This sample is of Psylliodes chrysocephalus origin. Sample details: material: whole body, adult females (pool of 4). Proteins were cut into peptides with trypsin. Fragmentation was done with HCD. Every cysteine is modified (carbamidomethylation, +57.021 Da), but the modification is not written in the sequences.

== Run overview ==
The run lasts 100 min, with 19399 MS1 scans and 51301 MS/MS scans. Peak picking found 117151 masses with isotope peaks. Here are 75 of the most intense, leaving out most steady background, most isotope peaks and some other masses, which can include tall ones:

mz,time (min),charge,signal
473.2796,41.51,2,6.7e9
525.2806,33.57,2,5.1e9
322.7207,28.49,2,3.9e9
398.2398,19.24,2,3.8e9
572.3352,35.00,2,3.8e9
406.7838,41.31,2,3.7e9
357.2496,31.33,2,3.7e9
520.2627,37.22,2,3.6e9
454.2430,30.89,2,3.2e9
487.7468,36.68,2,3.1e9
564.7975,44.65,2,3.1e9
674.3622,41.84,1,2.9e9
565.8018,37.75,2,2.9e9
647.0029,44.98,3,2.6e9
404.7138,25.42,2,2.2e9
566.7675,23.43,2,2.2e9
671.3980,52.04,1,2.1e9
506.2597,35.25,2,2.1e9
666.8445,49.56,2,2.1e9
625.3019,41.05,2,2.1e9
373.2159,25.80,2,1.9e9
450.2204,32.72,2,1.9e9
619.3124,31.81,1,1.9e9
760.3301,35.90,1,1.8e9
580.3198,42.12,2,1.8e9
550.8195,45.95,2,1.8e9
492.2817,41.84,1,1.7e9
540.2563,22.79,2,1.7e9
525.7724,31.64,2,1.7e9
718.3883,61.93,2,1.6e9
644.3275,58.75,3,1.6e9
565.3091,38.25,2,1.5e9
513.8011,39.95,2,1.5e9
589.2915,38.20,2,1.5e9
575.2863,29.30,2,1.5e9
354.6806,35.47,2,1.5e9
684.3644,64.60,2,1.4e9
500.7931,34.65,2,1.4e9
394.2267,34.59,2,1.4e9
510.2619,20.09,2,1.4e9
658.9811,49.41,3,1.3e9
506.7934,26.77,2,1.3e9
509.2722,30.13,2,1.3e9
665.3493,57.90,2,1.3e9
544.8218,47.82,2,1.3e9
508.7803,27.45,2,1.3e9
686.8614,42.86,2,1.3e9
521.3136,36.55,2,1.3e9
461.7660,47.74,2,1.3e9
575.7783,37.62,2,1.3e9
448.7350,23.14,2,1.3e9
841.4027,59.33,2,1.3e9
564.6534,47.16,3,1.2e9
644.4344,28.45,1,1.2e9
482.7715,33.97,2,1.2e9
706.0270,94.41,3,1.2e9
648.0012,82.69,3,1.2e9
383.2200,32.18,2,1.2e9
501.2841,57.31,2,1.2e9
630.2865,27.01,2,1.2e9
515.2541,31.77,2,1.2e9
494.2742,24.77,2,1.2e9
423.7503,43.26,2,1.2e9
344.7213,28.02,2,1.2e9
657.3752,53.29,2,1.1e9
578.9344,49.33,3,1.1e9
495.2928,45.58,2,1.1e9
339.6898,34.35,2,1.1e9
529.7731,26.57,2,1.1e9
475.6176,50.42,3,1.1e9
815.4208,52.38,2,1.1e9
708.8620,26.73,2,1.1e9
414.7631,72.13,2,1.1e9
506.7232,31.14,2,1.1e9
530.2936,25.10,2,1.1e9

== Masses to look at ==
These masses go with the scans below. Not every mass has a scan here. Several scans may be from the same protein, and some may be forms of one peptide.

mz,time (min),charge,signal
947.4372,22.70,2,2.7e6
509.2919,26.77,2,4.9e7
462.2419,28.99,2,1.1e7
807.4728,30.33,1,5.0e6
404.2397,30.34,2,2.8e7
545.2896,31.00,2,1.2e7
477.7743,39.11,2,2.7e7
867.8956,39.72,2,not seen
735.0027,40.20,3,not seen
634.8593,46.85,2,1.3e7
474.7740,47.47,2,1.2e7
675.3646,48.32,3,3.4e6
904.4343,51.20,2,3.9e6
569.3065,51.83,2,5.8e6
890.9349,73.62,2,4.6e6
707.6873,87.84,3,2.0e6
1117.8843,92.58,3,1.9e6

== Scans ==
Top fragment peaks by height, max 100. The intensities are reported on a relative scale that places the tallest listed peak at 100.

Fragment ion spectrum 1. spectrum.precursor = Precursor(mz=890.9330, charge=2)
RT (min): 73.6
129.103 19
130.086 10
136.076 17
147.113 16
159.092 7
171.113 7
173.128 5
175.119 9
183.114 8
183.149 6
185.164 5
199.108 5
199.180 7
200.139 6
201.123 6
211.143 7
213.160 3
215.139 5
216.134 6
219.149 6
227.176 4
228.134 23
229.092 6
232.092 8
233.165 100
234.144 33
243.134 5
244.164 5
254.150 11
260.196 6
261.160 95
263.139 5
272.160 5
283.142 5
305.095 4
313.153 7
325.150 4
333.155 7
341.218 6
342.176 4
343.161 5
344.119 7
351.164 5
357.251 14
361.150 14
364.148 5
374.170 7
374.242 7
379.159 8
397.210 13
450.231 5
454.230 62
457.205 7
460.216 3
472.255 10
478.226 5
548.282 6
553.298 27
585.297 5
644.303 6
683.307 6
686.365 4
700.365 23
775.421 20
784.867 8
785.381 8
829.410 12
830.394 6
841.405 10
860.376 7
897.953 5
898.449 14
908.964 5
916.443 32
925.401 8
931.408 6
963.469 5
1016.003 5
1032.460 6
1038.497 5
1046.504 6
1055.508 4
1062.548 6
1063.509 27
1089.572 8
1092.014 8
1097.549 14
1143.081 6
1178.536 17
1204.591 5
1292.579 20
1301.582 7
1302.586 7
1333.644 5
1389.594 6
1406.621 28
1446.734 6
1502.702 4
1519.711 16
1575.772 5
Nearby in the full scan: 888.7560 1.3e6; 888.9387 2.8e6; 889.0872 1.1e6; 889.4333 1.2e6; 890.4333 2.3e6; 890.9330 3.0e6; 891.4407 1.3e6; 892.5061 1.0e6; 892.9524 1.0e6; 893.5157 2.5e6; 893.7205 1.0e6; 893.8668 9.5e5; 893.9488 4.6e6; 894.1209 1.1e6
Annotation: 147.113 [y1], 234.144 [y2], 397.210 [y3], 454.230 [y4], 553.298 [y5], 700.365 [y6], 829.410 [y7], 916.443 [y8], 1063.509 [y9], 1178.536 [y10], 1292.579 [y11], 261.160 [b2], 374.242 [b3], 129.103 [y1-H2O], 130.086 [y1-NH3], 216.134 [y2-H2O], 1389.594 [y12-H2O], 233.165 [a2], 199.180 [int. LL-CO], 227.176 [int. LL], 343.161 [int. LDN], 364.148 [int. FSE], 136.076 [imm(Y)]
Likeliest peptide: FLLDNDFSEFVGYSK [0.90]

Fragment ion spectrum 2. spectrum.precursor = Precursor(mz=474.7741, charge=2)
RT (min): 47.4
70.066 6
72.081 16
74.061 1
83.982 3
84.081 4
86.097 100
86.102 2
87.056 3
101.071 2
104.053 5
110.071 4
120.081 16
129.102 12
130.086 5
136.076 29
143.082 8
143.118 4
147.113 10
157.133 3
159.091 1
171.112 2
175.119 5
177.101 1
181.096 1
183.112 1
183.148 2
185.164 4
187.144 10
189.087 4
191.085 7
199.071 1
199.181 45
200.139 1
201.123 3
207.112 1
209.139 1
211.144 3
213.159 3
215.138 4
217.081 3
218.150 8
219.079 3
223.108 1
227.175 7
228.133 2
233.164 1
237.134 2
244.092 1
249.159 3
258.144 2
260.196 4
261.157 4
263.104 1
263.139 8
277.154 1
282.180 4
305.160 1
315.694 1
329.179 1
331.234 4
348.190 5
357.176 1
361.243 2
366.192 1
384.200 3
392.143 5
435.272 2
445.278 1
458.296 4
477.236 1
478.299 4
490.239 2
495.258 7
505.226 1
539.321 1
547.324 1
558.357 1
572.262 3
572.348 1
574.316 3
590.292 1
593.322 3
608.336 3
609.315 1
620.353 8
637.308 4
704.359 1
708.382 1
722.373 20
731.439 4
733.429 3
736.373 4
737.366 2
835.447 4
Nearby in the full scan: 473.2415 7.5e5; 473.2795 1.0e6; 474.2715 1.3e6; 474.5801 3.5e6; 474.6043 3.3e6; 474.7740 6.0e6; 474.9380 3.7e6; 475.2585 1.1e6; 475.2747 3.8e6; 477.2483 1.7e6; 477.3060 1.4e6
Annotation: 147.113 [y1], 218.150 [y2], 331.234 [y3], 478.299 [y4], 593.322 [y5], 722.373 [y6], 835.447 [y7], 227.175 [b2], 129.102 [y1-H2O], 130.086 [y1-NH3], 200.139 [y2-H2O], 201.123 [y2-NH3], 704.359 [y6-H2O], 199.181 [a2], 263.104 [int. DF], 392.143 [int. EDF], 505.226 [int. IEDF], 84.081 [imm(K-NH3)], 86.097 [imm(L/I)], 120.081 [imm(F)]
Likeliest peptide: LIEDFLAK [0.99]

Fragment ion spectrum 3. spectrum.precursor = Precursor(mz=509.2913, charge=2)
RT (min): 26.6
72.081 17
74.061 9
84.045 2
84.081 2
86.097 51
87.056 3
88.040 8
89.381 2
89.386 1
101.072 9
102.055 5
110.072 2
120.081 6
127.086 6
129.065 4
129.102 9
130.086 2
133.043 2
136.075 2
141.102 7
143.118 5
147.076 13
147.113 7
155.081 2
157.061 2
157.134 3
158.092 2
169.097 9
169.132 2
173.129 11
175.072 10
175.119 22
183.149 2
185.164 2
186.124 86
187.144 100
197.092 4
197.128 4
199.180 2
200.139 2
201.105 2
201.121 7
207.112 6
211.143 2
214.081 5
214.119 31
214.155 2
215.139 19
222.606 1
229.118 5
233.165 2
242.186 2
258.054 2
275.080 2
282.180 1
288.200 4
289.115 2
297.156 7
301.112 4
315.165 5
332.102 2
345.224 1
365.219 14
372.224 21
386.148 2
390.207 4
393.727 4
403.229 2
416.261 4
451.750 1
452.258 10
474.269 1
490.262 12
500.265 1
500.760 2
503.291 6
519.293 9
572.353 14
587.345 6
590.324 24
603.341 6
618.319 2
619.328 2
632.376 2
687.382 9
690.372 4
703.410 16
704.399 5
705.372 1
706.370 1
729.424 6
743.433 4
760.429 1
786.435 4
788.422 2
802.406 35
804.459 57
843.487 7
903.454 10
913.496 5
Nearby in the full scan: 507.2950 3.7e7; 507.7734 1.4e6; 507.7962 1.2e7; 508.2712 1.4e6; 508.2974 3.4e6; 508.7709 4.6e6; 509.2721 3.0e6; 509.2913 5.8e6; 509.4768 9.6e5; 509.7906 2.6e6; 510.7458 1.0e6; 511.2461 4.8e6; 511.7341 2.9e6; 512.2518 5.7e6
Annotation: 175.119 [y1], 390.207 [y3], 503.291 [y4], 590.324 [y5], 703.410 [y6], 804.459 [y7], 452.258 [y8++], 214.119 [b2], 315.165 [b3], 158.092 [y1-NH3], 786.435 [y7-H2O], 393.727 [y7-H2O++], 197.092 [b2-NH3], 297.156 [b3-H2O], 87.056 [a1], 186.124 [a2], 173.129 [int. VT-CO], 187.144 [int. TL-CO], 197.128 [int. TL-H2O], 201.121 [int. VT], 215.139 [int. TL], 72.081 [imm(V)], 74.061 [imm(T)], 84.045 [imm(Q-NH3)], 86.097 [imm(L/I)], 101.072 [imm(Q)]
Likeliest peptide: NVTLSLQSR [0.90]

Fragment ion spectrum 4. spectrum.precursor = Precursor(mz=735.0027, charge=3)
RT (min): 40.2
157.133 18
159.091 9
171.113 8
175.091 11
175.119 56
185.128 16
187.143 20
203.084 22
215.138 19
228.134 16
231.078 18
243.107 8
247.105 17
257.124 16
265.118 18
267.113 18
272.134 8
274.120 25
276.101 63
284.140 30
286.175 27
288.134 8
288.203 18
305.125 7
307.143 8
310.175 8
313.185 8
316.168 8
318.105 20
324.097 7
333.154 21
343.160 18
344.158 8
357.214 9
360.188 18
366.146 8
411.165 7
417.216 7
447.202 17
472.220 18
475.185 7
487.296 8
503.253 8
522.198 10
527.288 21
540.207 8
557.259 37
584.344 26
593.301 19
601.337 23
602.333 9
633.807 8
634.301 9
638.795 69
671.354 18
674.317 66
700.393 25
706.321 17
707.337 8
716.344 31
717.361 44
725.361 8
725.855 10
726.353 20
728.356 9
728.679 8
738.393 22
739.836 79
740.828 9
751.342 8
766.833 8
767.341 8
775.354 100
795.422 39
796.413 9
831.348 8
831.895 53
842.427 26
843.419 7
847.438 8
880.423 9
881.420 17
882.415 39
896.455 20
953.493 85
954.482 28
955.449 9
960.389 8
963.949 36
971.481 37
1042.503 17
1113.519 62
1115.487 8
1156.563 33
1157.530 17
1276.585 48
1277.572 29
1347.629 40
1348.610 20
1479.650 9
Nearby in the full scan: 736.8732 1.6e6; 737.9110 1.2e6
Annotation: 175.119 [y1], 288.203 [y2], 487.296 [y4], 601.337 [y5], 738.393 [y6], 795.422 [y7], 896.455 [y8], 953.493 [y9], 1113.519 [y10], 557.259 [y10++], 1276.585 [y11], 638.795 [y11++], 1347.629 [y12], 674.317 [y12++], 739.836 [y13++], 775.354 [y14++], 831.895 [y15++], 882.415 [y16++], 963.949 [y17++], 276.101 [b3], 540.207 [b5], 766.833 [y14-NH3++], 955.449 [y17-NH3++], 522.198 [b5-H2O], 706.321 [b7-H2O], 157.133 [int. LA-CO], 175.091 [int. AM-CO], 185.128 [int. LA], 187.143 [int. TL-CO], 203.084 [int. AM], 215.138 [int. TL], 243.107 [int. NQ], 247.105 [int. YT-H2O], 265.118 [int. YT], 274.120 [int. AMA], 286.175 [int. TLA], 313.185 [int. QAI], 316.168 [int. LAM], 366.146 [int. MAY], 417.216 [int. TLAM], 767.341 [y14-NH3++ iso1]
Likeliest peptide: SGMYTLAMAYCGTGHNQAIR via the M+1 peak [0.99]

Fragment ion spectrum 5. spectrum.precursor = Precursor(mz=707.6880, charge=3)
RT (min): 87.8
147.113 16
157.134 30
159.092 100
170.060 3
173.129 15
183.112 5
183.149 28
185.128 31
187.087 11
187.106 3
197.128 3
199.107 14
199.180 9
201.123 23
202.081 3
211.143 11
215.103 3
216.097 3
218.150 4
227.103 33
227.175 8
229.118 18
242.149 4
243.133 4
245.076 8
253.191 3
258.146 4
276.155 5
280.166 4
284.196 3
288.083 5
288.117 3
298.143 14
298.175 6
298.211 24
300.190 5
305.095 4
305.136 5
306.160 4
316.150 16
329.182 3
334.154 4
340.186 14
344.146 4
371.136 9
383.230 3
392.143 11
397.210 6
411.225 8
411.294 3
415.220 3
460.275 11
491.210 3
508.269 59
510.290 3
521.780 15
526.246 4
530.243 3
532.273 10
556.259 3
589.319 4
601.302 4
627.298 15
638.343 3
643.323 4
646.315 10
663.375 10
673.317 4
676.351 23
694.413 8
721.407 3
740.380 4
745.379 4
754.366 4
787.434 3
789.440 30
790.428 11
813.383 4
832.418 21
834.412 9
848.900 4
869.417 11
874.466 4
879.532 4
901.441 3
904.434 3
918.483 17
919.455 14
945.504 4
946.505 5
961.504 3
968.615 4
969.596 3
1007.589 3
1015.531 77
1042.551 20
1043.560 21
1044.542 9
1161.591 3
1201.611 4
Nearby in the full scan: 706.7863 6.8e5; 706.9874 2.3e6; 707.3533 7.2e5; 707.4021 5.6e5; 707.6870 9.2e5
Annotation: 147.113 [y1], 276.155 [y2], 460.275 [y4], 589.319 [y5], 676.351 [y6], 789.440 [y7], 918.483 [y8], 1015.531 [y9], 508.269 [y9++], 1201.611 [y10], 601.302 [y10++], 229.118 [b2], 316.150 [b3], 643.323 [b6], 258.146 [y2-H2O], 298.143 [b3-H2O], 411.225 [b4-H2O], 510.290 [b5-H2O], 754.366 [b7-H2O], 201.123 [a2], 157.134 [int. AI-CO], 185.128 [int. AI], 187.106 [int. VD-CO], 199.107 [int. PE-CO], 215.103 [int. VD], 227.103 [int. PE], 243.133 [int. EI], 245.076 [int. DE], 288.117 [int. SEA], 300.190 [int. SIV], 306.160 [int. FW-CO], 334.154 [int. FW], 340.186 [int. PEI], 344.146 [int. VDE], 392.143 [int. DEF], 415.220 [int. DSIV], 491.210 [int. VDEF], 556.259 [int. PEISE], 627.298 [int. PEISEA], 159.092 [imm(W)]
Likeliest peptide: LDSIVDEFWPEISEAIEK via the M+1 peak [0.99]

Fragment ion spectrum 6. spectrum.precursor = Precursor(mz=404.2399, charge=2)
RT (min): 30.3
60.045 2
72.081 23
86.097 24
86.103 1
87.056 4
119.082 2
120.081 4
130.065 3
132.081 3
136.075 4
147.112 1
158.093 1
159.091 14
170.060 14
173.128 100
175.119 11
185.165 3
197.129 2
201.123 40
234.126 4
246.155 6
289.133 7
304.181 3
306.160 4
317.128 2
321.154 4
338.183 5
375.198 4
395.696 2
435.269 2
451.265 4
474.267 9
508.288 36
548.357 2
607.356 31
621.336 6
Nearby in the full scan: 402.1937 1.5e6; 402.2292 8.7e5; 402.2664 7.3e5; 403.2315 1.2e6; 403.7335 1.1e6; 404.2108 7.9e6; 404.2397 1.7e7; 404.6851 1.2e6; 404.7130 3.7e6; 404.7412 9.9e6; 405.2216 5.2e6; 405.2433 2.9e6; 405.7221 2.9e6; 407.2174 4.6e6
Annotation: 175.119 [y1], 338.183 [y2], 451.265 [y3], 508.288 [y4], 607.356 [y5], 304.181 [y5++], 201.123 [b2], 158.093 [y1-NH3], 321.154 [y2-NH3], 60.045 [a1], 173.128 [a2], 72.081 [imm(V)], 86.097 [imm(L/I)], 136.075 [imm(Y)]
Likeliest peptide: SLVGLYR [0.99]

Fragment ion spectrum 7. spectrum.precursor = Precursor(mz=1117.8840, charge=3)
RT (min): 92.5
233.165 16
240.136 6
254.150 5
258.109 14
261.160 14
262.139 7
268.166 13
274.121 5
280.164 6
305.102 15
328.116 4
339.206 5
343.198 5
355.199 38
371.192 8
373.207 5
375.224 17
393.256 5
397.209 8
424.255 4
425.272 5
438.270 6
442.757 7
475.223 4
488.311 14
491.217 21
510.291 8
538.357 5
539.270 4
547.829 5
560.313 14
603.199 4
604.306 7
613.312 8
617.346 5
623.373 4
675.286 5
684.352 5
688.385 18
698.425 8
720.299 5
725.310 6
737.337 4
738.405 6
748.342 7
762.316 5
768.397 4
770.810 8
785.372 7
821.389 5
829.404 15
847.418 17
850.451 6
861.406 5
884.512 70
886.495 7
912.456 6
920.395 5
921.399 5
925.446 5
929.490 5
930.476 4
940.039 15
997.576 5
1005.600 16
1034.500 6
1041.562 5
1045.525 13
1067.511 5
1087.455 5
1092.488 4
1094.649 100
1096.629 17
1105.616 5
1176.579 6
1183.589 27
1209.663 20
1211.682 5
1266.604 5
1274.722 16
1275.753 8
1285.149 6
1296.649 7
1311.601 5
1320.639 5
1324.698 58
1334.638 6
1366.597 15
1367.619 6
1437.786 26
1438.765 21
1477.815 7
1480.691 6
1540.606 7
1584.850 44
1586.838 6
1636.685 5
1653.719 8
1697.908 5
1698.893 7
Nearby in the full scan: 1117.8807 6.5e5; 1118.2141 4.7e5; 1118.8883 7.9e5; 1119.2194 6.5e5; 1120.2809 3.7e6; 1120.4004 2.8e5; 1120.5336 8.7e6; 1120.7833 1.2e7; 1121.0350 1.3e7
Annotation: 262.139 [y2], 375.224 [y3], 488.311 [y4], 617.346 [y5], 688.385 [y6], 884.512 [y8], 442.757 [y8++], 997.576 [y9], 1094.649 [y10], 547.829 [y10++], 1209.663 [y11], 1324.698 [y12], 1437.786 [y13], 1584.850 [y14], 1697.908 [y15], 373.207 [b4], 748.342 [b7], 847.418 [b8], 1092.488 [b10], 1540.606 [b13], 1653.719 [b14], 1041.562 [y18-NH3++], 1480.691 [y25-H2O++], 254.150 [b3-H2O], 355.199 [b4-H2O], 829.404 [b8-H2O], 1636.685 [b14-NH3], 233.165 [int. IF-CO], 261.160 [int. IF], 268.166 [int. PVA], 274.121 [int. CL], 328.116 [int. DDP], 397.209 [int. PVAE], 510.291 [int. PVAEI], 623.373 [int. PVAEIL], 720.299 [int. PDYVNM]
Likeliest peptide: GLTTPDYVNMCQCLIFLDDPLPVAEILDK via the M+1 peak [0.99]

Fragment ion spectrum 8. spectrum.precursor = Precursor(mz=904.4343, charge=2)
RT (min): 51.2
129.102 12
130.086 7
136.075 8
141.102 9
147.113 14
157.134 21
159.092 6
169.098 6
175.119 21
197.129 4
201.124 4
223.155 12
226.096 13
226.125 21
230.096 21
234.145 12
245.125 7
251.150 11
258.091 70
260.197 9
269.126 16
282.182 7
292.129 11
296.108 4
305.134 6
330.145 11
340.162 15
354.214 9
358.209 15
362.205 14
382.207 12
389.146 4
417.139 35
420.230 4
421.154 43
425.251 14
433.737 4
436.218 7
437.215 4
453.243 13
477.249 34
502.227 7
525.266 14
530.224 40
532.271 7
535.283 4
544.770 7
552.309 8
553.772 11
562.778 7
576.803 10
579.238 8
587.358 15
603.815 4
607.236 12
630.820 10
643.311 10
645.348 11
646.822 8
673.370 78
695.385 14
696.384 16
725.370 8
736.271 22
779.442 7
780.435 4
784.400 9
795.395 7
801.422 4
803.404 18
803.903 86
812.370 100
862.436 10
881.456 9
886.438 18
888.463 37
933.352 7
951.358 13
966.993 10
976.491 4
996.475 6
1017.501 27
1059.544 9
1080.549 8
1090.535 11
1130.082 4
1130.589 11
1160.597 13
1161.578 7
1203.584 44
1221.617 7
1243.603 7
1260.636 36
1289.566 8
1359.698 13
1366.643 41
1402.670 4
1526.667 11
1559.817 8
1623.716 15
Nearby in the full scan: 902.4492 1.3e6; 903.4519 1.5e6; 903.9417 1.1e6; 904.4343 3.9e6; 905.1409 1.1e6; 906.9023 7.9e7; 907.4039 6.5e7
Annotation: 147.113 [y1], 260.197 [y2], 420.230 [y3], 477.249 [y4], 673.370 [y6], 801.422 [y7], 888.463 [y8], 1017.501 [y9], 1203.584 [y10], 1366.643 [y11], 1526.667 [y12], 1623.716 [y13], 812.370 [y13++], 282.182 [b3], 129.102 [y1-H2O], 130.086 [y1-NH3], 784.400 [y7-NH3], 436.218 [y8-NH3++], 157.134 [a2], 382.207 [int. QPVG], 421.154 [int. PCY], 607.236 [int. PCYW], 736.271 [int. PCYWE], 136.075 [imm(Y)], 159.092 [imm(W)]
Likeliest peptide: AIPCYWESQPVGCLK [0.90]

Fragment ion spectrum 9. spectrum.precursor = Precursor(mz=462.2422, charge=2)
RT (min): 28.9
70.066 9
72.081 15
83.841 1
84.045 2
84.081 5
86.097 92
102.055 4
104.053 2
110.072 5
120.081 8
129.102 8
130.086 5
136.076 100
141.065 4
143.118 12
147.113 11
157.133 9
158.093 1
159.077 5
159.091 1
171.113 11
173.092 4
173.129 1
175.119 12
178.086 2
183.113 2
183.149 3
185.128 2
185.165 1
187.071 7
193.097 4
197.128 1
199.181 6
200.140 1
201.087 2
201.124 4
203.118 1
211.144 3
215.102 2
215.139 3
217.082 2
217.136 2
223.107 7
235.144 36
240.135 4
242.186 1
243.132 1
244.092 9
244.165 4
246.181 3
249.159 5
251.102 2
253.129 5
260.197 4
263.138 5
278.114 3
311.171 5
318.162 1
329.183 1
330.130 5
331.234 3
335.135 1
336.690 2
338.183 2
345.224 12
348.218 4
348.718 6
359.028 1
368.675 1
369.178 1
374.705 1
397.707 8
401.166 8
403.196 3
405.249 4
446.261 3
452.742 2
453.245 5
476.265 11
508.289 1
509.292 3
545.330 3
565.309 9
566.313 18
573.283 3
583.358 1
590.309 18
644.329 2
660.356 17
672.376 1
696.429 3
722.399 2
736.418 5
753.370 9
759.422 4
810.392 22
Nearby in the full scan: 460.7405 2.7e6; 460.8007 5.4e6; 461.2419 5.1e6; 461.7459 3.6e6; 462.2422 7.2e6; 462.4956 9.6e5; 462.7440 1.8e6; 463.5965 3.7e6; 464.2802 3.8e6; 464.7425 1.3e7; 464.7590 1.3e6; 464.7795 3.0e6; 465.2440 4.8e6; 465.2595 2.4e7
Annotation: 175.119 [y1], 345.224 [y3], 476.265 [y4], 590.309 [y5], 753.370 [y6], 810.392 [y7], 171.113 [b2], 158.093 [y1-NH3], 573.283 [y5-NH3], 368.675 [y6-NH3++], 143.118 [a2], 278.114 [int. YN], 335.135 [int. GYN], 86.097 [imm(L/I)], 104.053 [imm(M)], 136.076 [imm(Y)]
Likeliest peptide: LGYNMGIR [0.99]

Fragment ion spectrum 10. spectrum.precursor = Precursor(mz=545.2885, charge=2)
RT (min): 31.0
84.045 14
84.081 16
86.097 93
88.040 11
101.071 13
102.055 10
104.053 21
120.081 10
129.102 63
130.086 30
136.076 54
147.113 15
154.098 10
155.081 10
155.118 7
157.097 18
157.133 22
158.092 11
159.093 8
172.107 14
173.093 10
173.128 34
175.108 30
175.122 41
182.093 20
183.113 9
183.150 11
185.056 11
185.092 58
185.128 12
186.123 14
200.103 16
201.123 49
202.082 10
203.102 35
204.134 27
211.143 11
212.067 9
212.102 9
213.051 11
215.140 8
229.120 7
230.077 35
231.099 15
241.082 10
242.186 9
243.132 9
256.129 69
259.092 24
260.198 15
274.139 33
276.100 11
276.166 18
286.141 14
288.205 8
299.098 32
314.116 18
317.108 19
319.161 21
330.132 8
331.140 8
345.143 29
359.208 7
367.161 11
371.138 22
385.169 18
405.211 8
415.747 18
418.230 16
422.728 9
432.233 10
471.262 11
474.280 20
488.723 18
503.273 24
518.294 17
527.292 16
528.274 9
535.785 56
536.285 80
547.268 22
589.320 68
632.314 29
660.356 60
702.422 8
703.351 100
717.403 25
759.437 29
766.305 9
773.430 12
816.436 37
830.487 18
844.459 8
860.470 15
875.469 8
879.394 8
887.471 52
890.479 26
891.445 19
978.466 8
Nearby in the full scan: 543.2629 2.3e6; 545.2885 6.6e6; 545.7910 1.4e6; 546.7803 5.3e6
Annotation: 175.122 [y1], 276.166 [y2], 405.211 [y3], 518.294 [y4], 589.320 [y5], 702.422 [y6], 759.437 [y7], 890.479 [y8], 200.103 [b2], 331.140 [b3], 158.092 [y1-NH3], 182.093 [b2-H2O], 314.116 [b3-NH3], 371.138 [b4-NH3], 101.071 [a1], 172.107 [a2], 536.285 [precursor-H2O++], 84.045 [imm(E-H2O)], 86.097 [imm(L/I)], 102.055 [imm(E)], 104.053 [imm(M)]
Likeliest peptide: QAMGLALETR [0.99]

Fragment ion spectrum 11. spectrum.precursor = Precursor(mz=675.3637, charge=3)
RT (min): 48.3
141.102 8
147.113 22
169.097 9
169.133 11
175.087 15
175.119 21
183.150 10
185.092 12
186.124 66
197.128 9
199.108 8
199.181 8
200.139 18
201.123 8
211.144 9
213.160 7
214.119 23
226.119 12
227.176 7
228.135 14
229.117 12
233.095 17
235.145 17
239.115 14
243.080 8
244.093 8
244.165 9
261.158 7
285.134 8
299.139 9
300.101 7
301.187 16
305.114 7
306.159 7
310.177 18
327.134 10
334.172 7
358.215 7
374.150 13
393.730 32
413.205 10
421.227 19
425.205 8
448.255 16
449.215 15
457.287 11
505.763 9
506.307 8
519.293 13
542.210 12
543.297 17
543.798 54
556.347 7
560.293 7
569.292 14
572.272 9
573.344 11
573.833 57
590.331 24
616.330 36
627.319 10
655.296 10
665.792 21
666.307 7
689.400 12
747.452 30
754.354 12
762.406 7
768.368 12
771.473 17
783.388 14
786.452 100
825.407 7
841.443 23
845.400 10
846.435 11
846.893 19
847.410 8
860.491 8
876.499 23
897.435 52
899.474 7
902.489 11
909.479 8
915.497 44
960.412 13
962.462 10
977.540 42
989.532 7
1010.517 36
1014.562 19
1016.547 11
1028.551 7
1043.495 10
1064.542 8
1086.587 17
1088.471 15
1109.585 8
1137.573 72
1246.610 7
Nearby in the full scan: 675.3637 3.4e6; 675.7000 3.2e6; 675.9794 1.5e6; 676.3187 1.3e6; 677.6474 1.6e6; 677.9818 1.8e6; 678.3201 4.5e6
Annotation: 147.113 [y1], 244.165 [y2], 301.187 [y3], 448.255 [y4], 519.293 [y5], 590.331 [y6], 689.400 [y7], 786.452 [y8], 393.730 [y8++], 915.497 [y9], 1014.562 [y10], 228.135 [b2], 897.435 [b8], 1010.517 [b9], 505.763 [b9++], 1109.585 [b10], 200.139 [a2], 542.210 [int. PGEEE], 543.297 [int. PVAAFG], 655.296 [int. PGEEEL]
Likeliest peptide: NLKPGEEELVEPVAAFGPK [0.99]
Probably co-isolated: NVCTEAGLFAIR, 2+, precursor 675.85. Ions: 175.119 [y1], 214.119 [b2], 374.150 [b3], 506.307 [y4], 747.452 [y7], 876.499 [y8], 977.540 [y9], 1137.573 [y10]

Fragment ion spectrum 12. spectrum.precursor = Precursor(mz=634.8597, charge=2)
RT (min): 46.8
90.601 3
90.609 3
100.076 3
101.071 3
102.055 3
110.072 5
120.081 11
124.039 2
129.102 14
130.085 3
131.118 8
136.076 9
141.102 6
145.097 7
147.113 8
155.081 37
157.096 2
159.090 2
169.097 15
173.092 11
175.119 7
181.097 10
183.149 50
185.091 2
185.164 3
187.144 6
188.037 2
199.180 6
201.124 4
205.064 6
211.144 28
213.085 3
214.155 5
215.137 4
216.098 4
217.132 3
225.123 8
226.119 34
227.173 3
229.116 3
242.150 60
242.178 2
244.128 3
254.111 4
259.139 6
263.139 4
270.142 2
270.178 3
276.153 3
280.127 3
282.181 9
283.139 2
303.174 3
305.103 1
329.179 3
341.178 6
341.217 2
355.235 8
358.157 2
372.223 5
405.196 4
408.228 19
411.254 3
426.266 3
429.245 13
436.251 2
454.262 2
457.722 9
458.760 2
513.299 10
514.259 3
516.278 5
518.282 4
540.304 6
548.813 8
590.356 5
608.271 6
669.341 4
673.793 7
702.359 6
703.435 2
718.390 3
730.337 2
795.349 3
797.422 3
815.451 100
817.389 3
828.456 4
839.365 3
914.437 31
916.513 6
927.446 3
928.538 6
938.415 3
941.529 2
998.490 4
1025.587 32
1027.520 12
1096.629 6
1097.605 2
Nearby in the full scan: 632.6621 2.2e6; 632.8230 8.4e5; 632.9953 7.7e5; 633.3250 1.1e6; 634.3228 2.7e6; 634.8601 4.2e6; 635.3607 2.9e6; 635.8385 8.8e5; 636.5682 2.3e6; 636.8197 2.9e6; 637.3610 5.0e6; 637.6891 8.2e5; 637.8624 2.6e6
Annotation: 147.113 [y1], 276.153 [y2], 405.196 [y3], 518.282 [y4], 718.390 [y6], 815.451 [y7], 408.228 [y7++], 928.538 [y8], 1025.587 [y9], 513.299 [y9++], 1096.629 [y10], 548.813 [y10++], 173.092 [b2], 244.128 [b3], 341.178 [b4], 454.262 [b5], 129.102 [y1-H2O], 130.085 [y1-NH3], 540.304 [y10-NH3++], 155.081 [b2-H2O], 226.119 [b3-H2O], 436.251 [b5-H2O], 145.097 [a2], 270.142 [int. TAP], 282.181 [int. API], 669.341 [int. PSLLEE], 102.055 [imm(E)]
Likeliest peptide: ATAPIPSLLEEK [0.99]

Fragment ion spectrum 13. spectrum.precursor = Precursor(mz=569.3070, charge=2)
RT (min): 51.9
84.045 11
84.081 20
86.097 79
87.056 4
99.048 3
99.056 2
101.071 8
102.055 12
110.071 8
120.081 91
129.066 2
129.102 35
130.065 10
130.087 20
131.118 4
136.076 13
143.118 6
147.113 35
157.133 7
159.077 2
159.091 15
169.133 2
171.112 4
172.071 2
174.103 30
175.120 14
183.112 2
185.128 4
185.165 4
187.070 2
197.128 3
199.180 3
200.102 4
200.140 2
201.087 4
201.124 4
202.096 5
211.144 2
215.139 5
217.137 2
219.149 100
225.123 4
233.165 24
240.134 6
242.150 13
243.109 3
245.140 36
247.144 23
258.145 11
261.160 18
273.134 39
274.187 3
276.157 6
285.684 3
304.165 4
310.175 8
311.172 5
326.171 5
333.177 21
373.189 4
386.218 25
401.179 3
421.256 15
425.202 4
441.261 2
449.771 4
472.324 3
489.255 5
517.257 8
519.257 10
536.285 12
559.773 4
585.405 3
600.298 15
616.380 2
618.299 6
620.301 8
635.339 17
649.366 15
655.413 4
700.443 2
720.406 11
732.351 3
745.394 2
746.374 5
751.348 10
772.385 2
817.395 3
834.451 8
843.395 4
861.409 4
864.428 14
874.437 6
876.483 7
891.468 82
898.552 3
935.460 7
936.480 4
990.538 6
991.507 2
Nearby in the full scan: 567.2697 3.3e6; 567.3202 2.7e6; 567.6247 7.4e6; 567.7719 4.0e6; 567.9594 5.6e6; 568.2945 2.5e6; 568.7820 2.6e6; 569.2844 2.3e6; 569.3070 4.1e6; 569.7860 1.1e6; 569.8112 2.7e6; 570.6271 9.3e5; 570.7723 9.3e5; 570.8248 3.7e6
Annotation: 175.120 [y1], 274.187 [y2], 421.256 [y3], 536.285 [y4], 649.366 [y5], 720.406 [y6], 834.451 [y7], 891.468 [y8], 990.538 [y9], 247.144 [b2], 304.165 [b3], 864.428 [b8], 519.257 [y4-NH3], 874.437 [y8-NH3], 401.179 [b4-NH3], 219.149 [a2], 157.133 [int. AL-CO], 172.071 [int. GN], 185.128 [int. AL], 243.109 [int. GNA], 86.097 [imm(L/I)], 87.056 [imm(N)], 120.081 [imm(F)]
Likeliest peptide: FVGNALDFVR [0.99]

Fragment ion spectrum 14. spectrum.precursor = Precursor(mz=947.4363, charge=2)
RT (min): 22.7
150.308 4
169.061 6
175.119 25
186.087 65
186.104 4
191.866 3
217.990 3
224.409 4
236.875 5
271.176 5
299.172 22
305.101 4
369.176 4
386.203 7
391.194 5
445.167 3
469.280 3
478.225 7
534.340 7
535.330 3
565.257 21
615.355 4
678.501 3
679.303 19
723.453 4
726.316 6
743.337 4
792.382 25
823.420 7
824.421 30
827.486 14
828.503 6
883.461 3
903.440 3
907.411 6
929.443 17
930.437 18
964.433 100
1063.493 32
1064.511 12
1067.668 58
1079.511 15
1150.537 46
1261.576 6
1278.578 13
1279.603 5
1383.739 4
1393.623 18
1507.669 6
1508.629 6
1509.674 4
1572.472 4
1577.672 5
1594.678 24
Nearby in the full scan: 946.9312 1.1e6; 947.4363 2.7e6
Annotation: 175.119 [y1], 391.194 [y3], 478.225 [y4], 565.257 [y5], 679.303 [y6], 792.382 [y7], 907.411 [y8], 964.433 [y9], 1063.493 [y10], 1150.537 [y11], 1278.578 [y12], 1393.623 [y13], 1507.669 [y14], 1594.678 [y15], 186.087 [b2], 299.172 [b3], 386.203 [b4], 743.337 [b7], 929.443 [b9], 1261.576 [y12-NH3], 1577.672 [y15-NH3], 169.061 [b2-NH3], 369.176 [b4-NH3], 726.316 [b7-NH3], 271.176 [a3], 445.167 [int. SNDQ]
Likeliest peptide: ANISNDQSVGDLNSSSER via the M+1 peak [0.99]

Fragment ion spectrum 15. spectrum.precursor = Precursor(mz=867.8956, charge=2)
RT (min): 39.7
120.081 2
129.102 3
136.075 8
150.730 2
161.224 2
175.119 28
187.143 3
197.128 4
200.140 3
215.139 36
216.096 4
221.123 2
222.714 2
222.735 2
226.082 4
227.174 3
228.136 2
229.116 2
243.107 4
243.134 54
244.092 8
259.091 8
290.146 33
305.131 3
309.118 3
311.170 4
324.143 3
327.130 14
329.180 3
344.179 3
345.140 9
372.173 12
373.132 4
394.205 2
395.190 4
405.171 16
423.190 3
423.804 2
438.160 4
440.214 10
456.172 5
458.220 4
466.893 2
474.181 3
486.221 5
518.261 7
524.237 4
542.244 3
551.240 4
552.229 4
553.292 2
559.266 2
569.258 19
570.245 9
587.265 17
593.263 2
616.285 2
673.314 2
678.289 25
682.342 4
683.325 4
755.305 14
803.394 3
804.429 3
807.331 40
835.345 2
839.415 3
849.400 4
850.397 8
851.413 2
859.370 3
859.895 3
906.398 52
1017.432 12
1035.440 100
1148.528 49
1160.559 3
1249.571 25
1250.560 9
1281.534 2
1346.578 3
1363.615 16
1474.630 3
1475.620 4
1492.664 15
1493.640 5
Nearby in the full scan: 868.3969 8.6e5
Annotation: 175.119 [y1], 290.146 [y2], 405.171 [y3], 518.261 [y4], 678.289 [y5], 807.331 [y6], 906.398 [y7], 1035.440 [y8], 1148.528 [y9], 1249.571 [y10], 1363.615 [y11], 1492.664 [y12], 243.134 [b2], 372.173 [b3], 486.221 [b4], 587.265 [b5], 1017.432 [y8-H2O], 616.285 [y10-H2O++], 1346.578 [y11-NH3], 673.314 [y11-H2O++], 1474.630 [y12-H2O], 1475.620 [y12-NH3], 569.258 [b5-H2O], 570.245 [b5-NH3], 682.342 [b6-H2O], 683.325 [b6-NH3], 215.139 [a2], 344.179 [a3], 216.096 [int. NT], 226.082 [int. EN-H2O], 229.116 [int. EV], 244.092 [int. EN], 259.091 [int. EE], 311.170 [int. NTI-H2O], 327.130 [int. ENT-H2O], 329.180 [int. NTI], 345.140 [int. ENT], 474.181 [int. EENT]
Likeliest peptide: LEENTIEVECIDDR [0.99]

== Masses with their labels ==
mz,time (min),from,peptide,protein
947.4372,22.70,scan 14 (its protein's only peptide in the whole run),ANISNDQSVGDLNSSSER via the M+1 peak,C3H1-type domain-containing protein (A0A9P0CEY7) (rests on one peptide)
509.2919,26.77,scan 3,NVTLSLQSR,26S proteasome non-ATPase regulatory subunit 1 (A0A9P0D726)
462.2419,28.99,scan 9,LGYNMGIR,Trafficking protein particle complex subunit (A0A9P0D3U3)
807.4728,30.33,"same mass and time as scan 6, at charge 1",SLVGLYR,26S proteasome non-ATPase regulatory subunit 1 (A0A9P0D726)
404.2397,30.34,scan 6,SLVGLYR,26S proteasome non-ATPase regulatory subunit 1 (A0A9P0D726)
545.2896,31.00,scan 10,QAMGLALETR,26S proteasome non-ATPase regulatory subunit 1 (A0A9P0D726)
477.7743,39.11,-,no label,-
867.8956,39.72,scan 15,LEENTIEVECIDDR,DUF229 domain containing protein (A0A9P0CWW5)
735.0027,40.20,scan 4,SGMYTLAMAYCGTGHNQAIR via the M+1 peak,26S proteasome non-ATPase regulatory subunit 1 (A0A9P0D726)
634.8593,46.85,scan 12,ATAPIPSLLEEK,26S proteasome non-ATPase regulatory subunit 1 (A0A9P0D726)
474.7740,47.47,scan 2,LIEDFLAK,Trafficking protein particle complex subunit (A0A9P0D3U3)
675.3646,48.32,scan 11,NLKPGEEELVEPVAAFGPK,26S proteasome non-ATPase regulatory subunit 1 (A0A9P0D726)
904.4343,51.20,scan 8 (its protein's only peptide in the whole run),AIPCYWESQPVGCLK,C3H1-type domain-containing protein (A0A9P0CEY7) (rests on one peptide)
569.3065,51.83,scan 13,FVGNALDFVR,GH18 domain-containing protein (A0A9P0D509)
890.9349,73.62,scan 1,FLLDNDFSEFVGYSK,DUF229 domain containing protein (A0A9P0CWW5)
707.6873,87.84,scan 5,LDSIVDEFWPEISEAIEK via the M+1 peak,26S proteasome non-ATPase regulatory subunit 1 (A0A9P0D726)
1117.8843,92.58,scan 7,GLTTPDYVNMCQCLIFLDDPLPVAEILDK via the M+1 peak,26S proteasome non-ATPase regulatory subunit 1 (A0A9P0D726)

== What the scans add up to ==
- Scans 1 and 15: 2 peptides of DUF229 domain containing protein (PSYICH_LOCUS9985, A0A9P0CWW5). These scans cover residues 125-138 and 200-214 of its 586 residues.
- Scans 2 and 9: 2 peptides of Trafficking protein particle complex subunit (PSYICH_LOCUS10823, A0A9P0D3U3). These scans cover residues 46-61 of its 178 residues.
- Scans 3, 4, 5, 6, 7, 10, 11 and 12: 8 peptides of 26S proteasome non-ATPase regulatory subunit 1 (PSYICH_LOCUS12569, A0A9P0D726). These scans cover residues 28-45, 149-158, 200-235, 272-283, 593-612, 756-764 and 970-988 of its 1006 residues.
- Scans 8 and 14: 2 peptides of C3H1-type domain-containing protein (PSYICH_LOCUS1237, A0A9P0CEY7). These scans cover residues 83-97 and 116-133 of its 320 residues.